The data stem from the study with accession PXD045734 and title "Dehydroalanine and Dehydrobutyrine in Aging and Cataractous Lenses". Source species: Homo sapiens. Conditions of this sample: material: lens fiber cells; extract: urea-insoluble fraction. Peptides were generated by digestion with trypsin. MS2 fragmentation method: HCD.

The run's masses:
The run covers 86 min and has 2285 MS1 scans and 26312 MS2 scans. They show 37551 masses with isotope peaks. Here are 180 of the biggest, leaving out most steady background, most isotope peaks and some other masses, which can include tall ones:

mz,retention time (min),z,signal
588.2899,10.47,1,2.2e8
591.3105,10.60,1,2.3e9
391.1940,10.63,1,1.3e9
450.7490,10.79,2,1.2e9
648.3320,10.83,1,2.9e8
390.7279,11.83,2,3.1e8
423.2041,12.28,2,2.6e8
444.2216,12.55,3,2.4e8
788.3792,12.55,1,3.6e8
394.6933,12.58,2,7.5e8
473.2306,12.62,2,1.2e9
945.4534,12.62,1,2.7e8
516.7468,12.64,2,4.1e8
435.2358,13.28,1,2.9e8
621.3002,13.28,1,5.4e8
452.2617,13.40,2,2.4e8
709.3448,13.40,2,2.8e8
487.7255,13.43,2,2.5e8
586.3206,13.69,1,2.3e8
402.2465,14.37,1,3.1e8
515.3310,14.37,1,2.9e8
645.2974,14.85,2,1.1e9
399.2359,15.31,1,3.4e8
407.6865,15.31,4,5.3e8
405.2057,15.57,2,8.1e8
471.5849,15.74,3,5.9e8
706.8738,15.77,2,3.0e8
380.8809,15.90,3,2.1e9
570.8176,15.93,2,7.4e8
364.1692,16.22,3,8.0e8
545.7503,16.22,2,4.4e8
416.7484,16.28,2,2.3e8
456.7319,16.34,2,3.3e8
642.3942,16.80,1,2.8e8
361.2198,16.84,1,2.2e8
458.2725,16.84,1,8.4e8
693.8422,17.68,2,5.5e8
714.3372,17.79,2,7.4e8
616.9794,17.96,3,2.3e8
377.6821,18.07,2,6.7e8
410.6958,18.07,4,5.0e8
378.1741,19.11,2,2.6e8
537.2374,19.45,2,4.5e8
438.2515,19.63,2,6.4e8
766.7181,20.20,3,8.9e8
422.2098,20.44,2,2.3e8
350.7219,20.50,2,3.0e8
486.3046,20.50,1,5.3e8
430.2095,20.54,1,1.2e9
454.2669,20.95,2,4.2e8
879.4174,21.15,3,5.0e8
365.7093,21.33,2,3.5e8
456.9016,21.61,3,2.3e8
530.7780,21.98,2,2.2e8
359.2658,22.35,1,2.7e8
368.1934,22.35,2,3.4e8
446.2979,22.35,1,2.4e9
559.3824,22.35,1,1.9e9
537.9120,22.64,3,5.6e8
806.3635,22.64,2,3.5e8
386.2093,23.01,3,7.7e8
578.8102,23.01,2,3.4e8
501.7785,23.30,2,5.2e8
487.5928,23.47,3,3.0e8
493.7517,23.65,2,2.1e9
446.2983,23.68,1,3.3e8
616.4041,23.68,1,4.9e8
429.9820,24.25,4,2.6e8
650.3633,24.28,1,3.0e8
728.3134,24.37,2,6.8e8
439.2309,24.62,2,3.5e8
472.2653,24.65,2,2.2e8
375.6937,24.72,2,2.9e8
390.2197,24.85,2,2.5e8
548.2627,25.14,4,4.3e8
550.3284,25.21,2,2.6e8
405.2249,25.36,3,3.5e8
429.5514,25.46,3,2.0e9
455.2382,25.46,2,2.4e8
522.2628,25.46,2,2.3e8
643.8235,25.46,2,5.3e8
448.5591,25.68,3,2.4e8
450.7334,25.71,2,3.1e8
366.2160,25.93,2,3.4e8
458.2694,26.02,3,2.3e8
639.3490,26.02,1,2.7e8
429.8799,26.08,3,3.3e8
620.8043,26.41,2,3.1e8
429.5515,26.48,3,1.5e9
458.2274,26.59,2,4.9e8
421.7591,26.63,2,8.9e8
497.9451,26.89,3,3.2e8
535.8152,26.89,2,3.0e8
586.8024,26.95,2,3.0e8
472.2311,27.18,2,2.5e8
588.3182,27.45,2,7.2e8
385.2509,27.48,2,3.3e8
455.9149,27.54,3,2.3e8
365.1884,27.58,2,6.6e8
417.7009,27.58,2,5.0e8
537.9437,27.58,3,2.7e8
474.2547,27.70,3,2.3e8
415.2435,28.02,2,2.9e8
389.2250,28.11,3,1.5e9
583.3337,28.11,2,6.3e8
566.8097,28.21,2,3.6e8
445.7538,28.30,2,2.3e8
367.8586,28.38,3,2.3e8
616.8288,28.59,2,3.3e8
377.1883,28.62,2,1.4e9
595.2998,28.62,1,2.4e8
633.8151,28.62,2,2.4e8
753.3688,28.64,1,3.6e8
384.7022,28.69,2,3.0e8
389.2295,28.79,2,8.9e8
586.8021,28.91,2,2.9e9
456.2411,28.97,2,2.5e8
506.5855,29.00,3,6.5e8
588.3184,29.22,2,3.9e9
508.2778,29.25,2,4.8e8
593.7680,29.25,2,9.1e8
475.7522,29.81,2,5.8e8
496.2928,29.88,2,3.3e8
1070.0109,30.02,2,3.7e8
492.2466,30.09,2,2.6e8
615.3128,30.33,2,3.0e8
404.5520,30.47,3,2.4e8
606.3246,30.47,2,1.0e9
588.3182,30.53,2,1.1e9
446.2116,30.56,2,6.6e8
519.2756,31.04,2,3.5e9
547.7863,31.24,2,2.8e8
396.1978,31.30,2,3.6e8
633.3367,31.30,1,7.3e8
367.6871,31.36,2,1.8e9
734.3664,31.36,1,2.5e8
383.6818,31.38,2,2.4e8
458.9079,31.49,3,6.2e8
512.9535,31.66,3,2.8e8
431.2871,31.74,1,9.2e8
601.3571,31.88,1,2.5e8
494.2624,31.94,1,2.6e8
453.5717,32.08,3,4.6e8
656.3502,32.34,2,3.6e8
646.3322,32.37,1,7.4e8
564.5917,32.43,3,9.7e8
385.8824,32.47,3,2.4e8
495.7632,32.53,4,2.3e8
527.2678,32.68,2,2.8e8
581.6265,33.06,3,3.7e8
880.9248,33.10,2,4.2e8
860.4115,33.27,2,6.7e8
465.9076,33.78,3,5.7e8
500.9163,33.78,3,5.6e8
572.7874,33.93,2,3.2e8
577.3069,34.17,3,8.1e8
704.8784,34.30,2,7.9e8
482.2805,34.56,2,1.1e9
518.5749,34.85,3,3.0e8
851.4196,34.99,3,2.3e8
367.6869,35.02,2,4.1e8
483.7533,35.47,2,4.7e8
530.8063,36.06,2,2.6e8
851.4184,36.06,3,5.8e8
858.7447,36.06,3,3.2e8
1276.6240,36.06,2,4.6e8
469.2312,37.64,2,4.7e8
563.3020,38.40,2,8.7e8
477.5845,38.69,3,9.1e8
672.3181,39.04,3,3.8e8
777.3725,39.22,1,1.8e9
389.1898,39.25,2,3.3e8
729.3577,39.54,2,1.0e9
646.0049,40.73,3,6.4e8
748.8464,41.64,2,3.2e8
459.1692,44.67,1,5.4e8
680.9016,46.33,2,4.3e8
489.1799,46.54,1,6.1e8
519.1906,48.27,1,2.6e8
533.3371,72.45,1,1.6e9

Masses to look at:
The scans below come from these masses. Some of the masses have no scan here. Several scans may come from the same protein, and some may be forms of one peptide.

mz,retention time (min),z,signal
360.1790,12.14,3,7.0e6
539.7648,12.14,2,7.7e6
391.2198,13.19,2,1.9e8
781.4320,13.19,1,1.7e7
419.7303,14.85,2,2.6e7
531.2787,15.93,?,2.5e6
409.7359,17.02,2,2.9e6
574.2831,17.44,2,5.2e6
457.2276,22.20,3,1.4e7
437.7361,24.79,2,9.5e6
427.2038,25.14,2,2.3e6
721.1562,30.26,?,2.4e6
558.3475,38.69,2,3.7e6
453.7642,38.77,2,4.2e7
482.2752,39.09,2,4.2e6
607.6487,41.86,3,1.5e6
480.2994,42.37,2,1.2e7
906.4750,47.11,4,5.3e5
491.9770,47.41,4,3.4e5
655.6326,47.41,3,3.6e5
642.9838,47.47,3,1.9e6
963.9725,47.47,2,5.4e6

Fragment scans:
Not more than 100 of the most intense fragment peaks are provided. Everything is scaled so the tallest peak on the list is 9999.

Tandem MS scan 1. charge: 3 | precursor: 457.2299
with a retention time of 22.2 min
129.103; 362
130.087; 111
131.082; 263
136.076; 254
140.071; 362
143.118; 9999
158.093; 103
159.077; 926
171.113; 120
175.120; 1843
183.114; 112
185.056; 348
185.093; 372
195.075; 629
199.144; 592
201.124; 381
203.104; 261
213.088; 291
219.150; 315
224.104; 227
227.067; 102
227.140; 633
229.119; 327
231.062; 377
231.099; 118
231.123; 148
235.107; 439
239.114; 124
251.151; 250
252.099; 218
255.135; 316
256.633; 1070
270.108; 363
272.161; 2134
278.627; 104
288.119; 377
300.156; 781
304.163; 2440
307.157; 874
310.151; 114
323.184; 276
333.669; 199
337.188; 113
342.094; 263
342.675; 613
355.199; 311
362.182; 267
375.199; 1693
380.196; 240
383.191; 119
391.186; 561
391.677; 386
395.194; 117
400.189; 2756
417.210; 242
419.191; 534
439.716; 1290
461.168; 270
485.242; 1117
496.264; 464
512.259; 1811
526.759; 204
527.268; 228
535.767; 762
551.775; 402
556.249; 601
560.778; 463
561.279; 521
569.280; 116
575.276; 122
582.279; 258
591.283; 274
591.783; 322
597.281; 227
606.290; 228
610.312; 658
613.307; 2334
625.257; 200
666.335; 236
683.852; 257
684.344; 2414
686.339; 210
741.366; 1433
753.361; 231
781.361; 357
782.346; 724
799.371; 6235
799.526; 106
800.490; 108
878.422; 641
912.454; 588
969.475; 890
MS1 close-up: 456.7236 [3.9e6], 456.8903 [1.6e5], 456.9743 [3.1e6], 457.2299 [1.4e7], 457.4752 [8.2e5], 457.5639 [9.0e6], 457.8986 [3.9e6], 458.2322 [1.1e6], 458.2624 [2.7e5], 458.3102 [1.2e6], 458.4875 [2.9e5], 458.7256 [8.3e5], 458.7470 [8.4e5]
Candidate: not identified

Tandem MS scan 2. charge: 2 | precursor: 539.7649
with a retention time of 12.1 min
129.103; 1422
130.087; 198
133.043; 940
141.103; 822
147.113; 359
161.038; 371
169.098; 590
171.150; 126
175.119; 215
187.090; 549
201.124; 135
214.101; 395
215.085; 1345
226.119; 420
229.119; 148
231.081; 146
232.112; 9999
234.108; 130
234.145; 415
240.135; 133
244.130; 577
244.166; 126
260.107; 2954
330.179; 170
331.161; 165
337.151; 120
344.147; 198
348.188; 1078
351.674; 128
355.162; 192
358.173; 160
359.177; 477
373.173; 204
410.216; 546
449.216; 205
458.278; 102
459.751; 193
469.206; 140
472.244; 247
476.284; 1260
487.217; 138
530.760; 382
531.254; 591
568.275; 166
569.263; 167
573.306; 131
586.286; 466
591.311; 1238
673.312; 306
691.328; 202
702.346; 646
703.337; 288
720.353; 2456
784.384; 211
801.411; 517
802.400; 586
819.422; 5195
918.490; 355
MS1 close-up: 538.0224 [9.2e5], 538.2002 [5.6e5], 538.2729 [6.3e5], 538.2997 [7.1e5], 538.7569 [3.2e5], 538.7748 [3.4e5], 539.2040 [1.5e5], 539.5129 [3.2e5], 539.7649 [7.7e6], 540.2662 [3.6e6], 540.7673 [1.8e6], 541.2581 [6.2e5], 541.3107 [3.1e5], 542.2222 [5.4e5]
Candidate: C[Carbamidomethyl]VVEDKNSK
P(correct): 0.99
Lower-ranked matches: none close
Source protein: Limbic system-associated membrane protein (LSAMP, Q13449)
Fragment annotation:
mz,ion
232.112,a2
819.422,y7
260.107,b2
720.353,y6
129.103,y1-H2O
476.284,y4
591.311,y5
348.188,y3
133.043,a1
702.346,y6-H2O
531.254,p-NH3++
802.400,y7-NH3
244.130,int(DK)
410.216,y7++
801.411,y7-H2O
359.177,b3
234.145,y2
530.760,p-H2O++
147.113,y1
918.490,y8
472.244,int(VEDK)
373.173,int(EDK)
130.087,y1-NH3
344.147,int(VED)
459.751,y8++
355.162,int(EDK-H2O)
330.179,y3-H2O
331.161,y3-NH3
358.173,int(DKN)
229.119,int(VE)
487.217,int(EDKN)
201.124,int(VE-CO)
573.306,y5-H2O
351.674,y6-H2O++

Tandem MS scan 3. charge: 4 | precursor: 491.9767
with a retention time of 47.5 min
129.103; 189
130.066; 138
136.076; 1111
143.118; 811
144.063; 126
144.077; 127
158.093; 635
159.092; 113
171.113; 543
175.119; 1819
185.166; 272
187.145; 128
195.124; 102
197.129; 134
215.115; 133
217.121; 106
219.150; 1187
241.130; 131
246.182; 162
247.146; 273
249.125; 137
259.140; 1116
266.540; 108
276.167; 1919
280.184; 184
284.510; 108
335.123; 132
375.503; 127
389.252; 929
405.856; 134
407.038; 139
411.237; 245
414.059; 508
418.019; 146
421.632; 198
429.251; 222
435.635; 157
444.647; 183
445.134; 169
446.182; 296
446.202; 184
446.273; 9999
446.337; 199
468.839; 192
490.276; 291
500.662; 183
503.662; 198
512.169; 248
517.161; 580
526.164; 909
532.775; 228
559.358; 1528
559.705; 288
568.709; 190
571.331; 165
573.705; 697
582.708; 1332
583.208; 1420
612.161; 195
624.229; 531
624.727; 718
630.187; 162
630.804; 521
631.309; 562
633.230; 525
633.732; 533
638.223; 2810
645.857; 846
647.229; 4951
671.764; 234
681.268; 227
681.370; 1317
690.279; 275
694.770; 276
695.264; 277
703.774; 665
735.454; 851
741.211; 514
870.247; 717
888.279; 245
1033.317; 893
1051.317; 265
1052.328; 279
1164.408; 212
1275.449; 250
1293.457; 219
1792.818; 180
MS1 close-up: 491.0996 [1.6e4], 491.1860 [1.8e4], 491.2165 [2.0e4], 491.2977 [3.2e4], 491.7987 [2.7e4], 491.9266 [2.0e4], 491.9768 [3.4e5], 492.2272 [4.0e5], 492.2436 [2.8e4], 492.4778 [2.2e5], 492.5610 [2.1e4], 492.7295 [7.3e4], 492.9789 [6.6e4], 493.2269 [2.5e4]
Candidate: EFEGEEEYLEILGITR, carrying a calcium ion in place of two protons (+37.947 Da) at an undetermined site
P(correct): 0.90
Lower-ranked matches: none close
Source protein: Limbic system-associated membrane protein (LSAMP, Q13449)
Fragment annotation:
mz,ion
446.273,y4
276.167,y2
175.119,y1
559.358,y5
259.140,y2-NH3
136.076,imm Y
389.252,y3
1033.317,b8-H2O
143.118,int(LG-CO)
870.247,b7-H2O
158.093,y1-NH3
171.113,int(LG)
741.211,b6-H2O
1052.328,b8 iso1
1051.317,b8
1275.449,b10-H2O
429.251,y4-NH3
1293.457,b10
1164.408,b9
612.161,b5-H2O
280.184,y5++

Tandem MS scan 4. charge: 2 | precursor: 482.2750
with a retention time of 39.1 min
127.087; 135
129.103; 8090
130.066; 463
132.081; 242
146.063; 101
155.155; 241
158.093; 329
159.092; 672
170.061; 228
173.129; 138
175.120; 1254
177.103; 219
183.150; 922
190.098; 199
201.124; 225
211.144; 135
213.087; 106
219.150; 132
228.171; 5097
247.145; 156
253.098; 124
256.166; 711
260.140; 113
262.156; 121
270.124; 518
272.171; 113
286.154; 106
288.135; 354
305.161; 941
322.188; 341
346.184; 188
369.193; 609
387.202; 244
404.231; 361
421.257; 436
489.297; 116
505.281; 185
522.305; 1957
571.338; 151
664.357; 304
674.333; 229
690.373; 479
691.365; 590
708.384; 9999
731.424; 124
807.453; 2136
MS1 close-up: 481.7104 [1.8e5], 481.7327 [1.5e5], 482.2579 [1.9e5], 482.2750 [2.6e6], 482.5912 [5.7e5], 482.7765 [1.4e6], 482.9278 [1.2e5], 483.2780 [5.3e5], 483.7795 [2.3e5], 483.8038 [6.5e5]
Candidate: [Carbamidomethyl]-VVWTVFR
P(correct): 0.85
Lower-ranked matches: none close
Source protein: Carbonic anhydrase 4 (CA4, P22748)
Fragment annotation:
mz,ion
708.384,y5
129.103,a1
228.171,a2
807.453,y6
522.305,y4
175.120,y1
305.161,y2-NH3
256.166,b2
159.092,imm W
369.193,int(VWT-H2O)
691.365,y5-NH3
270.124,int(WT-H2O)
690.373,y5-H2O
421.257,y3
404.231,y6++
288.135,int(WT)
322.188,y2
158.093,y1-NH3
387.202,int(VWT)
201.124,int(TV)
346.184,y5-NH3++
505.281,y4-NH3
247.145,int(VF)
173.129,int(TV-CO)
219.150,int(VF-CO)
260.140,int(WT-CO)
286.154,int(VW)

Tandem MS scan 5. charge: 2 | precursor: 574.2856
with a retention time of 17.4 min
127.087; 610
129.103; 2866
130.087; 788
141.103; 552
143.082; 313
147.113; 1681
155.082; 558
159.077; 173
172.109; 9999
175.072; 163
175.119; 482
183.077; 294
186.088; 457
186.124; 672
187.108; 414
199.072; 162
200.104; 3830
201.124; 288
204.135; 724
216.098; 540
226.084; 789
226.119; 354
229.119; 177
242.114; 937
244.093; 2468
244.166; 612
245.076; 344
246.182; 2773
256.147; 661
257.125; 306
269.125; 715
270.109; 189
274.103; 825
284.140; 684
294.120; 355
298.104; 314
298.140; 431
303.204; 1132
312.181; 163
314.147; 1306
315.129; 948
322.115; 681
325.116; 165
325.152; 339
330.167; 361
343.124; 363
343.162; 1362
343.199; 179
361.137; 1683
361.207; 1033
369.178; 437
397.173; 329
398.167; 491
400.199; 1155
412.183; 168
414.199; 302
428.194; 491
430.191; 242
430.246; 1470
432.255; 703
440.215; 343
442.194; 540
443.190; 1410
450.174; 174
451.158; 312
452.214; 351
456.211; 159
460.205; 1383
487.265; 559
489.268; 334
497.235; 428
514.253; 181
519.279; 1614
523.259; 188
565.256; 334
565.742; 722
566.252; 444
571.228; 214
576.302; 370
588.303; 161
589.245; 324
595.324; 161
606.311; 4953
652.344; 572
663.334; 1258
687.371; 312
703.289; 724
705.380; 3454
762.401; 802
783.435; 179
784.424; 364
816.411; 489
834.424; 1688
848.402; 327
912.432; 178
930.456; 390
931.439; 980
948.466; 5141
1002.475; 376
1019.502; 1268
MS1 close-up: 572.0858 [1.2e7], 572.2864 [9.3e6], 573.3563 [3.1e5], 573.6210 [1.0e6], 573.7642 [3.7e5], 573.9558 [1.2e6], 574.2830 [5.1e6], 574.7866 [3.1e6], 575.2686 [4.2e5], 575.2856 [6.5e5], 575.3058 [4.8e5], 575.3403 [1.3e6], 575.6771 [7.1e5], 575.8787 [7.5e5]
Candidate: [Carbamidomethyl]-AANEVSSADVK
P(correct): 0.80
Lower-ranked matches: none close
Source protein: Limbic system-associated membrane protein (LSAMP, Q13449), if the peptide is right
Fragment annotation:
mz,ion
172.109,a2
948.466,y9
606.311,y6
200.104,b2
705.380,y7
129.103,y1-H2O
246.182,y2
244.093,int(NE)
834.424,y8
361.137,int(SSAD)
147.113,y1
519.279,y5
443.190,b4
343.162,int(NEV)
314.147,b3
1019.502,y10
361.207,y3
931.439,y9-NH3
315.129,int(ANE)
274.103,int(SAD)
226.084,int(NE-H2O)
130.087,y1-NH3
216.098,int(NE-CO)
816.411,y8-H2O
186.088,int(AN)
187.108,int(VS)
930.456,y9-H2O
1002.475,y10-NH3
325.152,int(NEV-H2O)
687.371,y7-H2O
414.199,int(ANEV)
201.124,int(EV-CO)
430.191,int(NEVS)
343.199,y3-H2O
229.119,int(EV)
159.077,int(SA)
175.072,int(SS)
588.303,y6-H2O

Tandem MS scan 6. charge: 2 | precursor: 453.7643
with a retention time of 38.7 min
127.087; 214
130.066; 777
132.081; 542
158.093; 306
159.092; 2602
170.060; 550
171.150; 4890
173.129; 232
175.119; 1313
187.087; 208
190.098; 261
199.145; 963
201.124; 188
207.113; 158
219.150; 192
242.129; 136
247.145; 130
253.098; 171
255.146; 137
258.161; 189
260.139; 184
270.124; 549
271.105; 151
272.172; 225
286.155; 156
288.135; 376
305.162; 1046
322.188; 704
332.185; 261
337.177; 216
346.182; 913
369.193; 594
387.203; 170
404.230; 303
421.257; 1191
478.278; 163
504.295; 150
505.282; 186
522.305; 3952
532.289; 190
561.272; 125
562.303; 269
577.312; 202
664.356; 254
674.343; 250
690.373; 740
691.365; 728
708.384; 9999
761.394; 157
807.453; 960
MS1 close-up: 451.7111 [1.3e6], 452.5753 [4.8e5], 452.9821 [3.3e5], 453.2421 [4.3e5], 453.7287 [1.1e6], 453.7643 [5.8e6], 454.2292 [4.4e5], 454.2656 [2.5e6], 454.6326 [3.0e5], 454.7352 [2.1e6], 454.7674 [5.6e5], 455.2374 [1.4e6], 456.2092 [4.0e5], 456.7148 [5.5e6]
Compared with scan 4, the neutral mass is about 57.02 Da lighter. Shared peaks include that scan's y1, y2, y3, y4, y5, y6 and y6++. Moved by the same mass: scan 4's b2 to 199.145.
Candidate: VVWTVFR
P(correct): 0.99
Lower-ranked matches: none close
Source protein: Carbonic anhydrase 4 (CA4, P22748)
Fragment annotation:
mz,ion
708.384,y5
171.150,a2
522.305,y4
159.092,imm W
175.119,y1
421.257,y3
305.162,y2-NH3
199.145,b2
807.453,y6
346.182,y5-NH3++
690.373,y5-H2O
322.188,y2
369.193,int(VWT-H2O)
270.124,int(WT-H2O)
288.135,int(WT)
158.093,y1-NH3
404.230,y6++
173.129,int(TV-CO)
219.150,int(VF-CO)
258.161,int(VW-CO)
201.124,int(TV)
505.282,y4-NH3
260.139,int(WT-CO)
387.203,int(VWT)
286.155,int(VW)
504.295,y4-H2O
247.145,int(VF)

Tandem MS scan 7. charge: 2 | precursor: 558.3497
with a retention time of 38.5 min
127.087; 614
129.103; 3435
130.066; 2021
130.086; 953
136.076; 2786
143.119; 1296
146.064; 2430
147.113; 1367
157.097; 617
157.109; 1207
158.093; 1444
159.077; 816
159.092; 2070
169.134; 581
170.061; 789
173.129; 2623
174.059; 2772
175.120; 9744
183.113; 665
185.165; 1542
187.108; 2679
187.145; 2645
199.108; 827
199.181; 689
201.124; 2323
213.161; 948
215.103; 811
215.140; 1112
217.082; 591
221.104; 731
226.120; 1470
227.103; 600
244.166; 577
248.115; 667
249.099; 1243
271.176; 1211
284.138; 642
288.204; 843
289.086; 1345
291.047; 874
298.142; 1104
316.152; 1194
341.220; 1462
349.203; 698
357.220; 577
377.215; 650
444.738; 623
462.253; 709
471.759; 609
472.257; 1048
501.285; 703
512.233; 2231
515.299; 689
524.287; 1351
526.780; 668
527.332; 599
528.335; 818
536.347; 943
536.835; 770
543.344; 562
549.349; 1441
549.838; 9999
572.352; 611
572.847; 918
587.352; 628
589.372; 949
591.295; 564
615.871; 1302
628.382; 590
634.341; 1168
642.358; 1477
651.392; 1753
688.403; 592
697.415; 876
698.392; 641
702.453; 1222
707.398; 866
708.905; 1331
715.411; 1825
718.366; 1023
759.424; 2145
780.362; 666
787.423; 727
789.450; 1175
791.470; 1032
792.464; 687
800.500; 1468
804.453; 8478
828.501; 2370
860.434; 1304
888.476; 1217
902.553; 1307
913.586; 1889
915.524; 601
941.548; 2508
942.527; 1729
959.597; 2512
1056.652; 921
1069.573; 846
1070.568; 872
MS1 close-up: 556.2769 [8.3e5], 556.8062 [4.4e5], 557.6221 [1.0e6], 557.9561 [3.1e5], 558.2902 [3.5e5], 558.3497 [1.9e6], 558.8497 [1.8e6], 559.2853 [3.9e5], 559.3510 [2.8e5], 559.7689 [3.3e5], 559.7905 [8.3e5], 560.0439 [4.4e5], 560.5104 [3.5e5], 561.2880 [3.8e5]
Candidate: RGSLITSLLR
P(correct): 0.99
Lower-ranked matches: none close
Source protein: Quinone oxidoreductase PIG3 (TP53I3, Q53FA7)
Fragment annotation:
mz,ion
549.838,p-NH3++
175.120,y1
959.597,y9
828.501,b8
715.411,b7
800.500,a8
158.093,y1-NH3
549.349,p-H2O++
702.453,y6
271.176,y2-NH3
157.109,y1-H2O
589.372,y5
288.204,y2
349.203,b7-H2O++
284.138,b3-NH3
698.392,b7-NH3
527.332,b5
628.382,b6

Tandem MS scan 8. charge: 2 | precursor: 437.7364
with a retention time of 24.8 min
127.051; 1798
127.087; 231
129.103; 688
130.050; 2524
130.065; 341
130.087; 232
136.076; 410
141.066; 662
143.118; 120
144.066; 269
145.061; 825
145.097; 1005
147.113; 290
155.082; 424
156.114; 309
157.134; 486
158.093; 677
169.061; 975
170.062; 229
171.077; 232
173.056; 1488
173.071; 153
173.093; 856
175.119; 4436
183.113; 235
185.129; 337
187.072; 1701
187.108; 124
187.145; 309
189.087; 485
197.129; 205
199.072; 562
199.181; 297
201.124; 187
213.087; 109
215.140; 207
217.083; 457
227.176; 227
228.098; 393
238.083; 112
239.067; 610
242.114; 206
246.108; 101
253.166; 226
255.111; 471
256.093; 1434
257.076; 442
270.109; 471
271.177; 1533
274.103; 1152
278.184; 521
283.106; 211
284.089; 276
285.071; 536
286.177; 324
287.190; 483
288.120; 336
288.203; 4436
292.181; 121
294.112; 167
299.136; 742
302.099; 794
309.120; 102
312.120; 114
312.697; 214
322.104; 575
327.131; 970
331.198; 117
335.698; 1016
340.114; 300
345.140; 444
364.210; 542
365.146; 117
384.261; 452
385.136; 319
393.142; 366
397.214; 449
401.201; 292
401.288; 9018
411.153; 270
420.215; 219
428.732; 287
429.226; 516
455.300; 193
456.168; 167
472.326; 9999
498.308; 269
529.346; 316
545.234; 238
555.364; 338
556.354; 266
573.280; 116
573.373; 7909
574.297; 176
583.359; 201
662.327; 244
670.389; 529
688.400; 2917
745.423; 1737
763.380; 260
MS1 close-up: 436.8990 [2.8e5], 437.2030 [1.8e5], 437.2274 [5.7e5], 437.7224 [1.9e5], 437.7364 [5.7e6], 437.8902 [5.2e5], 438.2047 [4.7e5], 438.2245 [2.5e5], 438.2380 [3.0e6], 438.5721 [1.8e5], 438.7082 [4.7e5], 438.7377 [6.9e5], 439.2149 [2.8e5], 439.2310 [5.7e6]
Candidate: Q[Deamidated]GDTAILR
P(correct): 0.99
Lower-ranked matches: none close
Source protein: Limbic system-associated membrane protein (LSAMP, Q13449)
Fragment annotation:
mz,ion
472.326,y4
401.288,y3
573.373,y5
175.119,y1
288.203,y2
688.400,y6
745.423,y7
187.072,b2
271.177,y2-NH3
173.056,int(GD)
274.103,a3
335.698,y6-H2O++
145.097,int(TA-CO)
169.061,b2-H2O
173.093,int(TA)
145.061,int(GD-CO)
302.099,b3
158.093,y1-NH3
199.072,int(DT-H2O)
364.210,y7-H2O++
285.071,b3-NH3
670.389,y6-H2O
278.184,y5-H2O++
429.226,p-NH3++
157.134,int(AI-CO)
189.087,int(DT-CO)
287.190,y5++
270.109,int(DTA-H2O)
217.083,int(DT)
384.261,y3-NH3
345.140,int(GDTA)
155.082,int(TA-H2O)
555.364,y5-H2O
185.129,int(AI)
288.120,int(DTA)
286.177,int(TAI)
385.136,b4-H2O
199.181,int(IL-CO)
401.201,int(DTAI)
428.732,p-H2O++
284.089,b3-H2O
227.176,int(IL)
455.300,y4-NH3

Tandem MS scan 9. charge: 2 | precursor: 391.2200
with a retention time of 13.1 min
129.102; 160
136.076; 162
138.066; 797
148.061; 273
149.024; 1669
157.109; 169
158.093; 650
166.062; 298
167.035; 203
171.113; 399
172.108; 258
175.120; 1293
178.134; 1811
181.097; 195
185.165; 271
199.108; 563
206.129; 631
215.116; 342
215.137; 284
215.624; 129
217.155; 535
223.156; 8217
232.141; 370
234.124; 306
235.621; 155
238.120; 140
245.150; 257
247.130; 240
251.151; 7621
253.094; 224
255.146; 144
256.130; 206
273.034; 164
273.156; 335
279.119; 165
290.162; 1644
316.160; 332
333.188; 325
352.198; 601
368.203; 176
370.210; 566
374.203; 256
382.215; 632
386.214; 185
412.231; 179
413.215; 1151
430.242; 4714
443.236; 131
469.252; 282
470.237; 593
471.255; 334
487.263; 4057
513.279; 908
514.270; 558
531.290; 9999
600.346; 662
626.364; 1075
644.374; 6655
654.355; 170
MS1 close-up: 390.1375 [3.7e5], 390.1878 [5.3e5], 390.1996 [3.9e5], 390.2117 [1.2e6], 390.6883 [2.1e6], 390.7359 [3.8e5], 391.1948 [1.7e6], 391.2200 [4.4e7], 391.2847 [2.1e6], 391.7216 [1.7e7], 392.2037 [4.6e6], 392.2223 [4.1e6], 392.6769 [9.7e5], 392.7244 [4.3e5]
Candidate: HLTPTGR
P(correct): 0.99
Lower-ranked matches: none close
Source protein: Limbic system-associated membrane protein (LSAMP, Q13449)
Fragment annotation:
mz,ion
531.290,y5
223.156,a2
251.151,b2
644.374,y6
430.242,y4
175.120,y1
413.215,y4-NH3
626.364,y6-H2O
513.279,y5-H2O
158.093,y1-NH3
382.215,p-H2O++
352.198,b3
199.108,int(TP)
171.113,int(TP-CO)
232.141,y2
215.116,y2-NH3
316.160,y3-NH3
333.188,y3
256.130,int(PTG)
181.097,int(TP-H2O)
412.231,y4-H2O
157.109,y1-H2O
238.120,int(PTG-H2O)
215.624,y4++

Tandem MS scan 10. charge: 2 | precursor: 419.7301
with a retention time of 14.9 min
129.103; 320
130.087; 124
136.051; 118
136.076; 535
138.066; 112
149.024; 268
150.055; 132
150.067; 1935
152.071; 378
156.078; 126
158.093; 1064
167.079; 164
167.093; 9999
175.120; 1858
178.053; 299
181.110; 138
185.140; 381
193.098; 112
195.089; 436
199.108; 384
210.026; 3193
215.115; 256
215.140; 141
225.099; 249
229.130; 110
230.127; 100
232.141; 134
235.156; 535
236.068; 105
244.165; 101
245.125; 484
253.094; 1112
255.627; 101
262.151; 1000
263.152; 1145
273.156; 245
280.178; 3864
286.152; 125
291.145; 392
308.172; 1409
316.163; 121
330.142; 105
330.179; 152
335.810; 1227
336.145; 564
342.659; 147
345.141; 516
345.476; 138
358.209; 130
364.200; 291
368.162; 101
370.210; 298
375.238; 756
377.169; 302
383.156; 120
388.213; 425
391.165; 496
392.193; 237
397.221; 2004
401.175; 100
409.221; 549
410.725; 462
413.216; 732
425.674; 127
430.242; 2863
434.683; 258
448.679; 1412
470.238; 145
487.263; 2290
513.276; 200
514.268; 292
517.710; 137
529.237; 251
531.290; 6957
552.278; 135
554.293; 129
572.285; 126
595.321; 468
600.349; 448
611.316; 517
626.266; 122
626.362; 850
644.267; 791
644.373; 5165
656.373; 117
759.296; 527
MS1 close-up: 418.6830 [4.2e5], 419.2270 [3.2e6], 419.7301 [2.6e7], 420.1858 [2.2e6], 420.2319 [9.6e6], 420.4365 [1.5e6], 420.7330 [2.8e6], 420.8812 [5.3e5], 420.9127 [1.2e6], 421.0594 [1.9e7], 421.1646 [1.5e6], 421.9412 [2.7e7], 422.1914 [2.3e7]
Against scan 9, the neutral mass is about 57.02 Da heavier. Shared peaks include that scan's y1, y2, y4, y5 and y6. Moved by the same mass: scan 9's b2 to 308.172, b3 to 409.221.
Candidate: [Carbamidomethyl]-HLTPTGR
P(correct): 0.60
Lower-ranked matches: H[Carbamidomethyl]LTPTGR, probability 0.25
Source protein: Limbic system-associated membrane protein (LSAMP, Q13449)
Fragment annotation for the first candidate:
mz,ion
167.093,a1
531.290,y5
644.373,y6
280.178,a2
430.242,y4
175.120,y1
308.172,b2
158.093,y1-NH3
626.362,y6-H2O
413.216,y4-NH3
409.221,b3
410.725,p-H2O++
195.089,b1
199.108,int(TP)
514.268,y5-NH3
215.115,y2-NH3
513.276,y5-H2O
215.140,int(LT)
232.141,y2
316.163,y3-NH3

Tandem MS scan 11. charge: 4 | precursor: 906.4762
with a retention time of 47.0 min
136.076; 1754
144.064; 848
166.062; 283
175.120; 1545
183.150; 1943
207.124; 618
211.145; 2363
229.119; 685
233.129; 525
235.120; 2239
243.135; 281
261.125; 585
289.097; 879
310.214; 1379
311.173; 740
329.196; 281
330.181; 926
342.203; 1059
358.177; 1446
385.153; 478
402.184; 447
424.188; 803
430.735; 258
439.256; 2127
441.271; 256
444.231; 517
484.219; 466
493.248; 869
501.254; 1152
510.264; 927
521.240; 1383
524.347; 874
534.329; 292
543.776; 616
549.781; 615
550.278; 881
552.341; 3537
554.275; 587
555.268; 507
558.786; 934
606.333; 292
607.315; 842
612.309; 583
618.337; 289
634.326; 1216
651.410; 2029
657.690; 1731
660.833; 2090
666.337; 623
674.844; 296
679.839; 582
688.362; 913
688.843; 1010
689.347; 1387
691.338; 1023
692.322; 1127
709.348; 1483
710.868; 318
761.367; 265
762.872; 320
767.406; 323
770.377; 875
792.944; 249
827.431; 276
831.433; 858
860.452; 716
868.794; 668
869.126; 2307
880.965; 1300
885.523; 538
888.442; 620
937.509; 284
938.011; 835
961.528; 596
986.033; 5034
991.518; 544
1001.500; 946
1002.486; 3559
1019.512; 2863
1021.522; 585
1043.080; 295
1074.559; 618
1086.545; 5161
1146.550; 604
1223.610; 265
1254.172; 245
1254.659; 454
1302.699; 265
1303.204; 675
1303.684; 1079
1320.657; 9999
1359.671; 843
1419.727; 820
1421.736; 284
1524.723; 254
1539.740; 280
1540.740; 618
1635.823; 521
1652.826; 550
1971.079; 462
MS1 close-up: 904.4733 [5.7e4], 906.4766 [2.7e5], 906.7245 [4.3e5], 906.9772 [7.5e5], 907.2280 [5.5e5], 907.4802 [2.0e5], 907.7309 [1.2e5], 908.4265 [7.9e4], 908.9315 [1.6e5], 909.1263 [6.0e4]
Candidate: QC[Carbamidomethyl]IVAHPVNPPYYIPLVELVPHPETAPTTVDR
P(correct): 0.99
Lower-ranked matches: none close
Source protein: Lambda-crystallin homolog (CRYL1, Q9Y2S2)
Fragment annotation:
mz,ion
1320.657,y12
1086.545,y10
986.033,y18++
1002.486,b9-NH3
552.341,int(PLVEL)
1019.512,b9
211.145,int(IP)
235.120,int(HP)
439.256,int(PLVE)
660.833,y12++
651.410,int(PLVELV)
183.150,int(IP-CO)
136.076,imm Y
657.690,y18+++
175.120,y1
709.348,b6
358.177,int(PPY)
689.347,b12++ iso1
521.240,int(PPYY)
310.214,int(PLV)
880.965,y16++
634.326,int(PPYYI)
501.254,b4
692.322,b6-NH3
342.203,int(LVE)
691.338,b6-H2O
688.843,b12++
1001.500,b9-H2O
558.786,b10++
510.264,b9++
688.362,y6
550.278,b10-NH3++
289.097,b2
770.377,b13++
831.433,y15++
1359.671,b12-NH3
607.315,b11++
1419.727,y13
424.188,int(PYY)
311.173,int(PVN)
860.452,y8
229.119,int(VE)
1303.204,y23++ iso1
868.794,y23+++
888.442,b8-NH3
207.124,int(HP-CO)
1074.559,y29+++
543.776,y10++
549.781,b10-H2O++
554.275,b5-H2O
261.125,int(PY)
612.309,y11++
679.839,b12-H2O++
1652.826,b14
991.518,a9
233.129,int(PY-CO)
1635.823,b14-NH3
444.231,b8-H2O++
555.268,b5-NH3
385.153,b3-NH3
484.219,b4-NH3
1971.079,y18
402.184,b3
937.509,y17++
243.135,int(EL)
1539.740,b13
761.367,b13-H2O++
1223.610,y11
1302.699,y23++
430.735,y8++
441.271,int(VELV)
1254.172,y22++

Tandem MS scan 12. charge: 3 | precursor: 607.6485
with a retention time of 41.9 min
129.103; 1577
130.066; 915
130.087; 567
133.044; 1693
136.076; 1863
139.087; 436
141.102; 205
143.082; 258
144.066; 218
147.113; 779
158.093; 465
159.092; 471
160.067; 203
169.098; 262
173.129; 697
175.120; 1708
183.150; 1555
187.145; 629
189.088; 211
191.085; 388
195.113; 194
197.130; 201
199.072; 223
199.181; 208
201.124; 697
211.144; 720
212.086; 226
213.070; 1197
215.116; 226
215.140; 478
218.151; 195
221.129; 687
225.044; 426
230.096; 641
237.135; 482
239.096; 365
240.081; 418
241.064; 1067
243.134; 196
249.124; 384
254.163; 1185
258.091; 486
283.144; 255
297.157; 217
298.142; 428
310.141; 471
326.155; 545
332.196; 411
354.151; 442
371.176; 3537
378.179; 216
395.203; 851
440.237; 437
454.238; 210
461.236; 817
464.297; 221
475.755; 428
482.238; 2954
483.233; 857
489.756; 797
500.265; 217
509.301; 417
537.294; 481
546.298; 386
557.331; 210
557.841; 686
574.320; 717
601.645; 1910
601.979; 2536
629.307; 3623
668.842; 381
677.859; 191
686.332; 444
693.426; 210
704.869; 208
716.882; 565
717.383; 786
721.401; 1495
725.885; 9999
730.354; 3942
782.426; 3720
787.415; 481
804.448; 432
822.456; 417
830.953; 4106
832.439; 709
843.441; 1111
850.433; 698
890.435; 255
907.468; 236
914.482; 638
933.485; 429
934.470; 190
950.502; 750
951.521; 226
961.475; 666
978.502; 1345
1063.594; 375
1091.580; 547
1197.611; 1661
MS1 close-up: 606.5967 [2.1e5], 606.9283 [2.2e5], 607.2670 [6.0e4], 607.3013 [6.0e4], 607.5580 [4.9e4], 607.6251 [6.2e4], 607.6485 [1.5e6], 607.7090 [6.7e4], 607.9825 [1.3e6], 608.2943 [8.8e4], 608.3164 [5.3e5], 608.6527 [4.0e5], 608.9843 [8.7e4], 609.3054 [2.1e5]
Candidate: C[Carbamidomethyl]PLPRPWALTFSYGR
P(correct): 0.99
Lower-ranked matches: none close
Source protein: Fructose-bisphosphate aldolase C (ALDOC, P09972)
Fragment annotation:
mz,ion
725.885,y12++
830.953,y14++
730.354,y6
782.426,y13++
629.307,y5
371.176,b3
482.238,y4
601.979,p-NH3+++
601.645,p-H2O+++
136.076,imm Y
175.120,y1
133.044,a1
1197.611,y10
183.150,int(PL-CO)
978.502,b8
254.163,int(PR)
843.441,y7
395.203,y3
489.756,b8++
717.383,y12-NH3++
950.502,a8
211.144,int(PL)
221.129,int(TF-CO)
961.475,b8-NH3
230.096,a2
914.482,y8
187.145,int(LT-CO)
716.882,y12-H2O++
1091.580,b9
258.091,b2
537.294,b9-H2O++
215.140,int(LT)
159.092,imm W
158.093,y1-NH3
240.081,b2-H2O
546.298,b9++
249.124,int(TF)
668.842,y11-NH3++
1063.594,a9
890.435,b7-NH3
907.468,b7
215.116,y2-NH3
464.297,int(PLPR)
378.179,y3-NH3
454.238,b7++
704.869,b12-H2O++
197.130,int(LT-H2O)

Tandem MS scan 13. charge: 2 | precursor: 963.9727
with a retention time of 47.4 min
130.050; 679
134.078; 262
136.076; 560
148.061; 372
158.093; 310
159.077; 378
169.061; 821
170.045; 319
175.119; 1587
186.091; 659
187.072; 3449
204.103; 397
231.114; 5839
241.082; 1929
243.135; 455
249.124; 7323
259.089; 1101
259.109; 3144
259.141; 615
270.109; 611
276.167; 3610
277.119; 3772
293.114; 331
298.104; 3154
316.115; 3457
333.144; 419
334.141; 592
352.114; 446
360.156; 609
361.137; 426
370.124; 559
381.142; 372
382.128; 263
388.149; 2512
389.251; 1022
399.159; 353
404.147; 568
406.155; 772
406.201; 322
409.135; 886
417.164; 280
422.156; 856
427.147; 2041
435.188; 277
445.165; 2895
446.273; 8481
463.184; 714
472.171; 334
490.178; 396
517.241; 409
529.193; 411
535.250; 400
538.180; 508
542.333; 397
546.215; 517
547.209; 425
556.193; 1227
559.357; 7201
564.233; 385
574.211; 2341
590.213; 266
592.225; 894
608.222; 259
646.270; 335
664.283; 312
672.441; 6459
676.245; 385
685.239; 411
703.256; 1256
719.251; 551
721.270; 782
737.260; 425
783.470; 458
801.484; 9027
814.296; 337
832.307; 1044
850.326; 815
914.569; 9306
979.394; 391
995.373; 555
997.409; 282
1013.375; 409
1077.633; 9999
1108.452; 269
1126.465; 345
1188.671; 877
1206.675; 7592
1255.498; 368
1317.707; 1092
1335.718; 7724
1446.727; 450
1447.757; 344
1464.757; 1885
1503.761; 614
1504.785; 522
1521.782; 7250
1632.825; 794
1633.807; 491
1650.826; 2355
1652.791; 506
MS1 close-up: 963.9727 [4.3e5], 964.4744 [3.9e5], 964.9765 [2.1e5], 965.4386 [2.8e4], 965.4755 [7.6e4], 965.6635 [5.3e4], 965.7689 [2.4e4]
Relative to scan 3, this peptide measures about 37.95 Da lighter. Recurring here: scan 3's y1, y2, y3, y4 and y5. Moved by the same mass: that scan's b8 to 1013.375, b9 to 1126.465, b10 to 1255.498.
Candidate: EFEGEEEYLEILGITR
P(correct): 0.99
Lower-ranked matches: none close
Source protein: Limbic system-associated membrane protein (LSAMP, Q13449)
Fragment annotation:
mz,ion
1077.633,y9
914.569,y8
801.484,y7
446.273,y4
1335.718,y11
1206.675,y10
249.124,a2
1521.782,y13
559.357,y5
672.441,y6
277.119,b2
276.167,y2
316.115,int(EGE)
187.072,int(EG)
298.104,int(EGE-H2O)
259.109,b2-H2O
388.149,b3-H2O
1650.826,y14
574.211,b5-H2O
1464.757,y12
175.119,y1
703.256,b6-H2O
1317.707,y11-H2O
832.307,b7-H2O
389.251,y3
592.225,b5
1188.671,y10-H2O
422.156,int(EEY)
169.061,int(EG-H2O)
1632.825,y14-H2O
721.270,b6
463.184,b4
259.141,y2-NH3
1503.761,y13-H2O
334.141,int(FEG)
404.147,int(EEY-H2O)
136.076,imm Y
995.373,b8-H2O
1633.807,y14-NH3
783.470,y7-H2O
243.135,int(LE)
1013.375,b8
542.333,y5-NH3
564.233,a5
159.077,int(EG-CO)
1255.498,b10
1126.465,b9
293.114,int(EY)
406.201,int(EYL)
158.093,y1-NH3
435.188,a4
1108.452,b9-H2O

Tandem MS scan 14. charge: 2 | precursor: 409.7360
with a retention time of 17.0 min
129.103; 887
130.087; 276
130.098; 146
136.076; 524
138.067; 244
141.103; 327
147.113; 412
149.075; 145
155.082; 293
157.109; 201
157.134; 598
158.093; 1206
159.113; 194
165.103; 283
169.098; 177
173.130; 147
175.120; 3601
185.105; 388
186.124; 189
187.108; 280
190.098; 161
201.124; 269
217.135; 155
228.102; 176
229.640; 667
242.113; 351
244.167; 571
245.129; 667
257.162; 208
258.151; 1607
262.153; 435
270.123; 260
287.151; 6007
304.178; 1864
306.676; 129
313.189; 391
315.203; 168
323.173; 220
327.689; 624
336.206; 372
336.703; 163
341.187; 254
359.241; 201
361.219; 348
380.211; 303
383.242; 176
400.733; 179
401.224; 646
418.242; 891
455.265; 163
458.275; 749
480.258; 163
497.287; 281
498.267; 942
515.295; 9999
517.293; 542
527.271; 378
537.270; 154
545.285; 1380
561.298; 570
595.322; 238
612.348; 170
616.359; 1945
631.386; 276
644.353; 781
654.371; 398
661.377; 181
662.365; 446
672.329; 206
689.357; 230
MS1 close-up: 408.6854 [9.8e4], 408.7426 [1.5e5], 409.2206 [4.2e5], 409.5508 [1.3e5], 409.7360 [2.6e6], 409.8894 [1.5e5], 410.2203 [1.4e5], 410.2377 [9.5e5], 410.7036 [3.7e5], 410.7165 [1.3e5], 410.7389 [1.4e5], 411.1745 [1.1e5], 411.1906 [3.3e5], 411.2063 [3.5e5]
Candidate: FRPGSVR
P(correct): 0.99
Lower-ranked matches: none close
Source protein: Limbic system-associated membrane protein (LSAMP, Q13449)
Fragment annotation:
mz,ion
515.295,y5
287.151,b2-NH3
175.120,y1
616.359,a6
304.178,b2
258.151,y5++
545.285,b5
158.093,y1-NH3
498.267,y5-NH3
418.242,y4
644.353,b6
327.689,y6-NH3++
517.293,a5
654.371,y6-NH3
527.271,b5-H2O
336.206,y6++
242.113,int(PGS)
361.219,y3
155.082,int(PG)
497.287,y5-H2O
187.108,int(SV)
257.162,y2-NH3
157.109,y1-H2O
159.113,int(SV-CO)
400.733,p-H2O++
169.098,int(SV-H2O)

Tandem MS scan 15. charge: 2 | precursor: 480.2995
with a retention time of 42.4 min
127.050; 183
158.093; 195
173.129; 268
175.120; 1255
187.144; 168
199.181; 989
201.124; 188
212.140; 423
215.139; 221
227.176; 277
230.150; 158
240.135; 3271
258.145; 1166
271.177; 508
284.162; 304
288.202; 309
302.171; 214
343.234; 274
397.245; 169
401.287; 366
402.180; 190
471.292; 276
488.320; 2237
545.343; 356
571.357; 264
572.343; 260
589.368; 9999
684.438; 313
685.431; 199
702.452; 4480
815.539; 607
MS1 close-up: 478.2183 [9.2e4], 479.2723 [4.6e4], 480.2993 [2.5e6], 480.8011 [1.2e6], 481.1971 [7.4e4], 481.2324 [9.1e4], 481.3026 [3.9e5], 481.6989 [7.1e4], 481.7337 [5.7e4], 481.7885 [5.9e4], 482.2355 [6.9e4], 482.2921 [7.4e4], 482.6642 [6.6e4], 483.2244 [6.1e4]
Relative to scan 7, this peptide measures about 156.10 Da lighter. Recurring here: that scan's y1, y2, y5 and y6.
Candidate: GSLITSLLR
P(correct): 0.99
Lower-ranked matches: none close
Source protein: Quinone oxidoreductase PIG3 (TP53I3, Q53FA7)
Fragment annotation:
mz,ion
589.368,y5
702.452,y6
240.135,b3-H2O
488.320,y4
175.120,y1
258.145,b3
199.181,int(LI-CO)
815.539,y7
271.177,y2-NH3
401.287,y3
684.438,y6-H2O
288.202,y2
284.162,int(ITS-H2O)
227.176,int(LI)
471.292,p-H2O++
173.129,int(SL-CO)
571.357,y5-H2O
572.343,y5-NH3
215.139,int(IT)
302.171,int(ITS)
685.431,y6-NH3
158.093,y1-NH3
201.124,int(SL)
127.050,b2-H2O
187.144,int(IT-CO)
230.150,a3

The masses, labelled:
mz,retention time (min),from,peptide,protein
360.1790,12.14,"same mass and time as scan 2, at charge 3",C[Carbamidomethyl]VVEDKNSK,LSAMP
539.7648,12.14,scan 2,C[Carbamidomethyl]VVEDKNSK,LSAMP
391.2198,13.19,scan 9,HLTPTGR,LSAMP
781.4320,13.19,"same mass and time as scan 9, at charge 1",HLTPTGR,LSAMP
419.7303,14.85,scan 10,[Carbamidomethyl]-HLTPTGR (site uncertain),LSAMP
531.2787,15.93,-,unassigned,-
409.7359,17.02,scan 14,FRPGSVR,LSAMP
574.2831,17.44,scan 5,[Carbamidomethyl]-AANEVSSADVK (uncertain),"LSAMP, if the peptide is right"
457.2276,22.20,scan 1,unassigned,-
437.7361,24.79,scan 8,Q[Deamidated]GDTAILR,LSAMP
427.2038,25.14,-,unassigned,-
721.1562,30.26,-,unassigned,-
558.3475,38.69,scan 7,RGSLITSLLR,TP53I3
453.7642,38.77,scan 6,VVWTVFR,CA4
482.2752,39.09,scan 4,[Carbamidomethyl]-VVWTVFR,CA4
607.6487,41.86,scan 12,C[Carbamidomethyl]PLPRPWALTFSYGR,ALDOC
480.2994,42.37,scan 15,GSLITSLLR,TP53I3
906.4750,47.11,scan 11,QC[Carbamidomethyl]IVAHPVNPPYYIPLVELVPHPETAPTTVDR,CRYL1
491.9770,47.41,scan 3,EFEGEEEYLEILGITR with a calcium ion in place of two protons (+37.947 Da) (unlocalised),LSAMP
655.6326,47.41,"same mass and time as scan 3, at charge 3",EFEGEEEYLEILGITR + a calcium ion in place of two protons (+37.947 Da) (site open),LSAMP
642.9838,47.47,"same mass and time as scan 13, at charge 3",EFEGEEEYLEILGITR,LSAMP
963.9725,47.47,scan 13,EFEGEEEYLEILGITR,LSAMP

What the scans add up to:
- Scans 2, 3, 8, 9, 10, 13 and 14: 5 peptides of Limbic system-associated membrane protein (LSAMP, Q13449). These scans cover residues 45-61, 167-189 and 306-312 of its 338 residues. Scan 5 may belong here too.
- Scans 7 and 15: 2 peptides of Quinone oxidoreductase PIG3 (TP53I3, Q53FA7). These scans cover residues 258-267 of its 332 residues.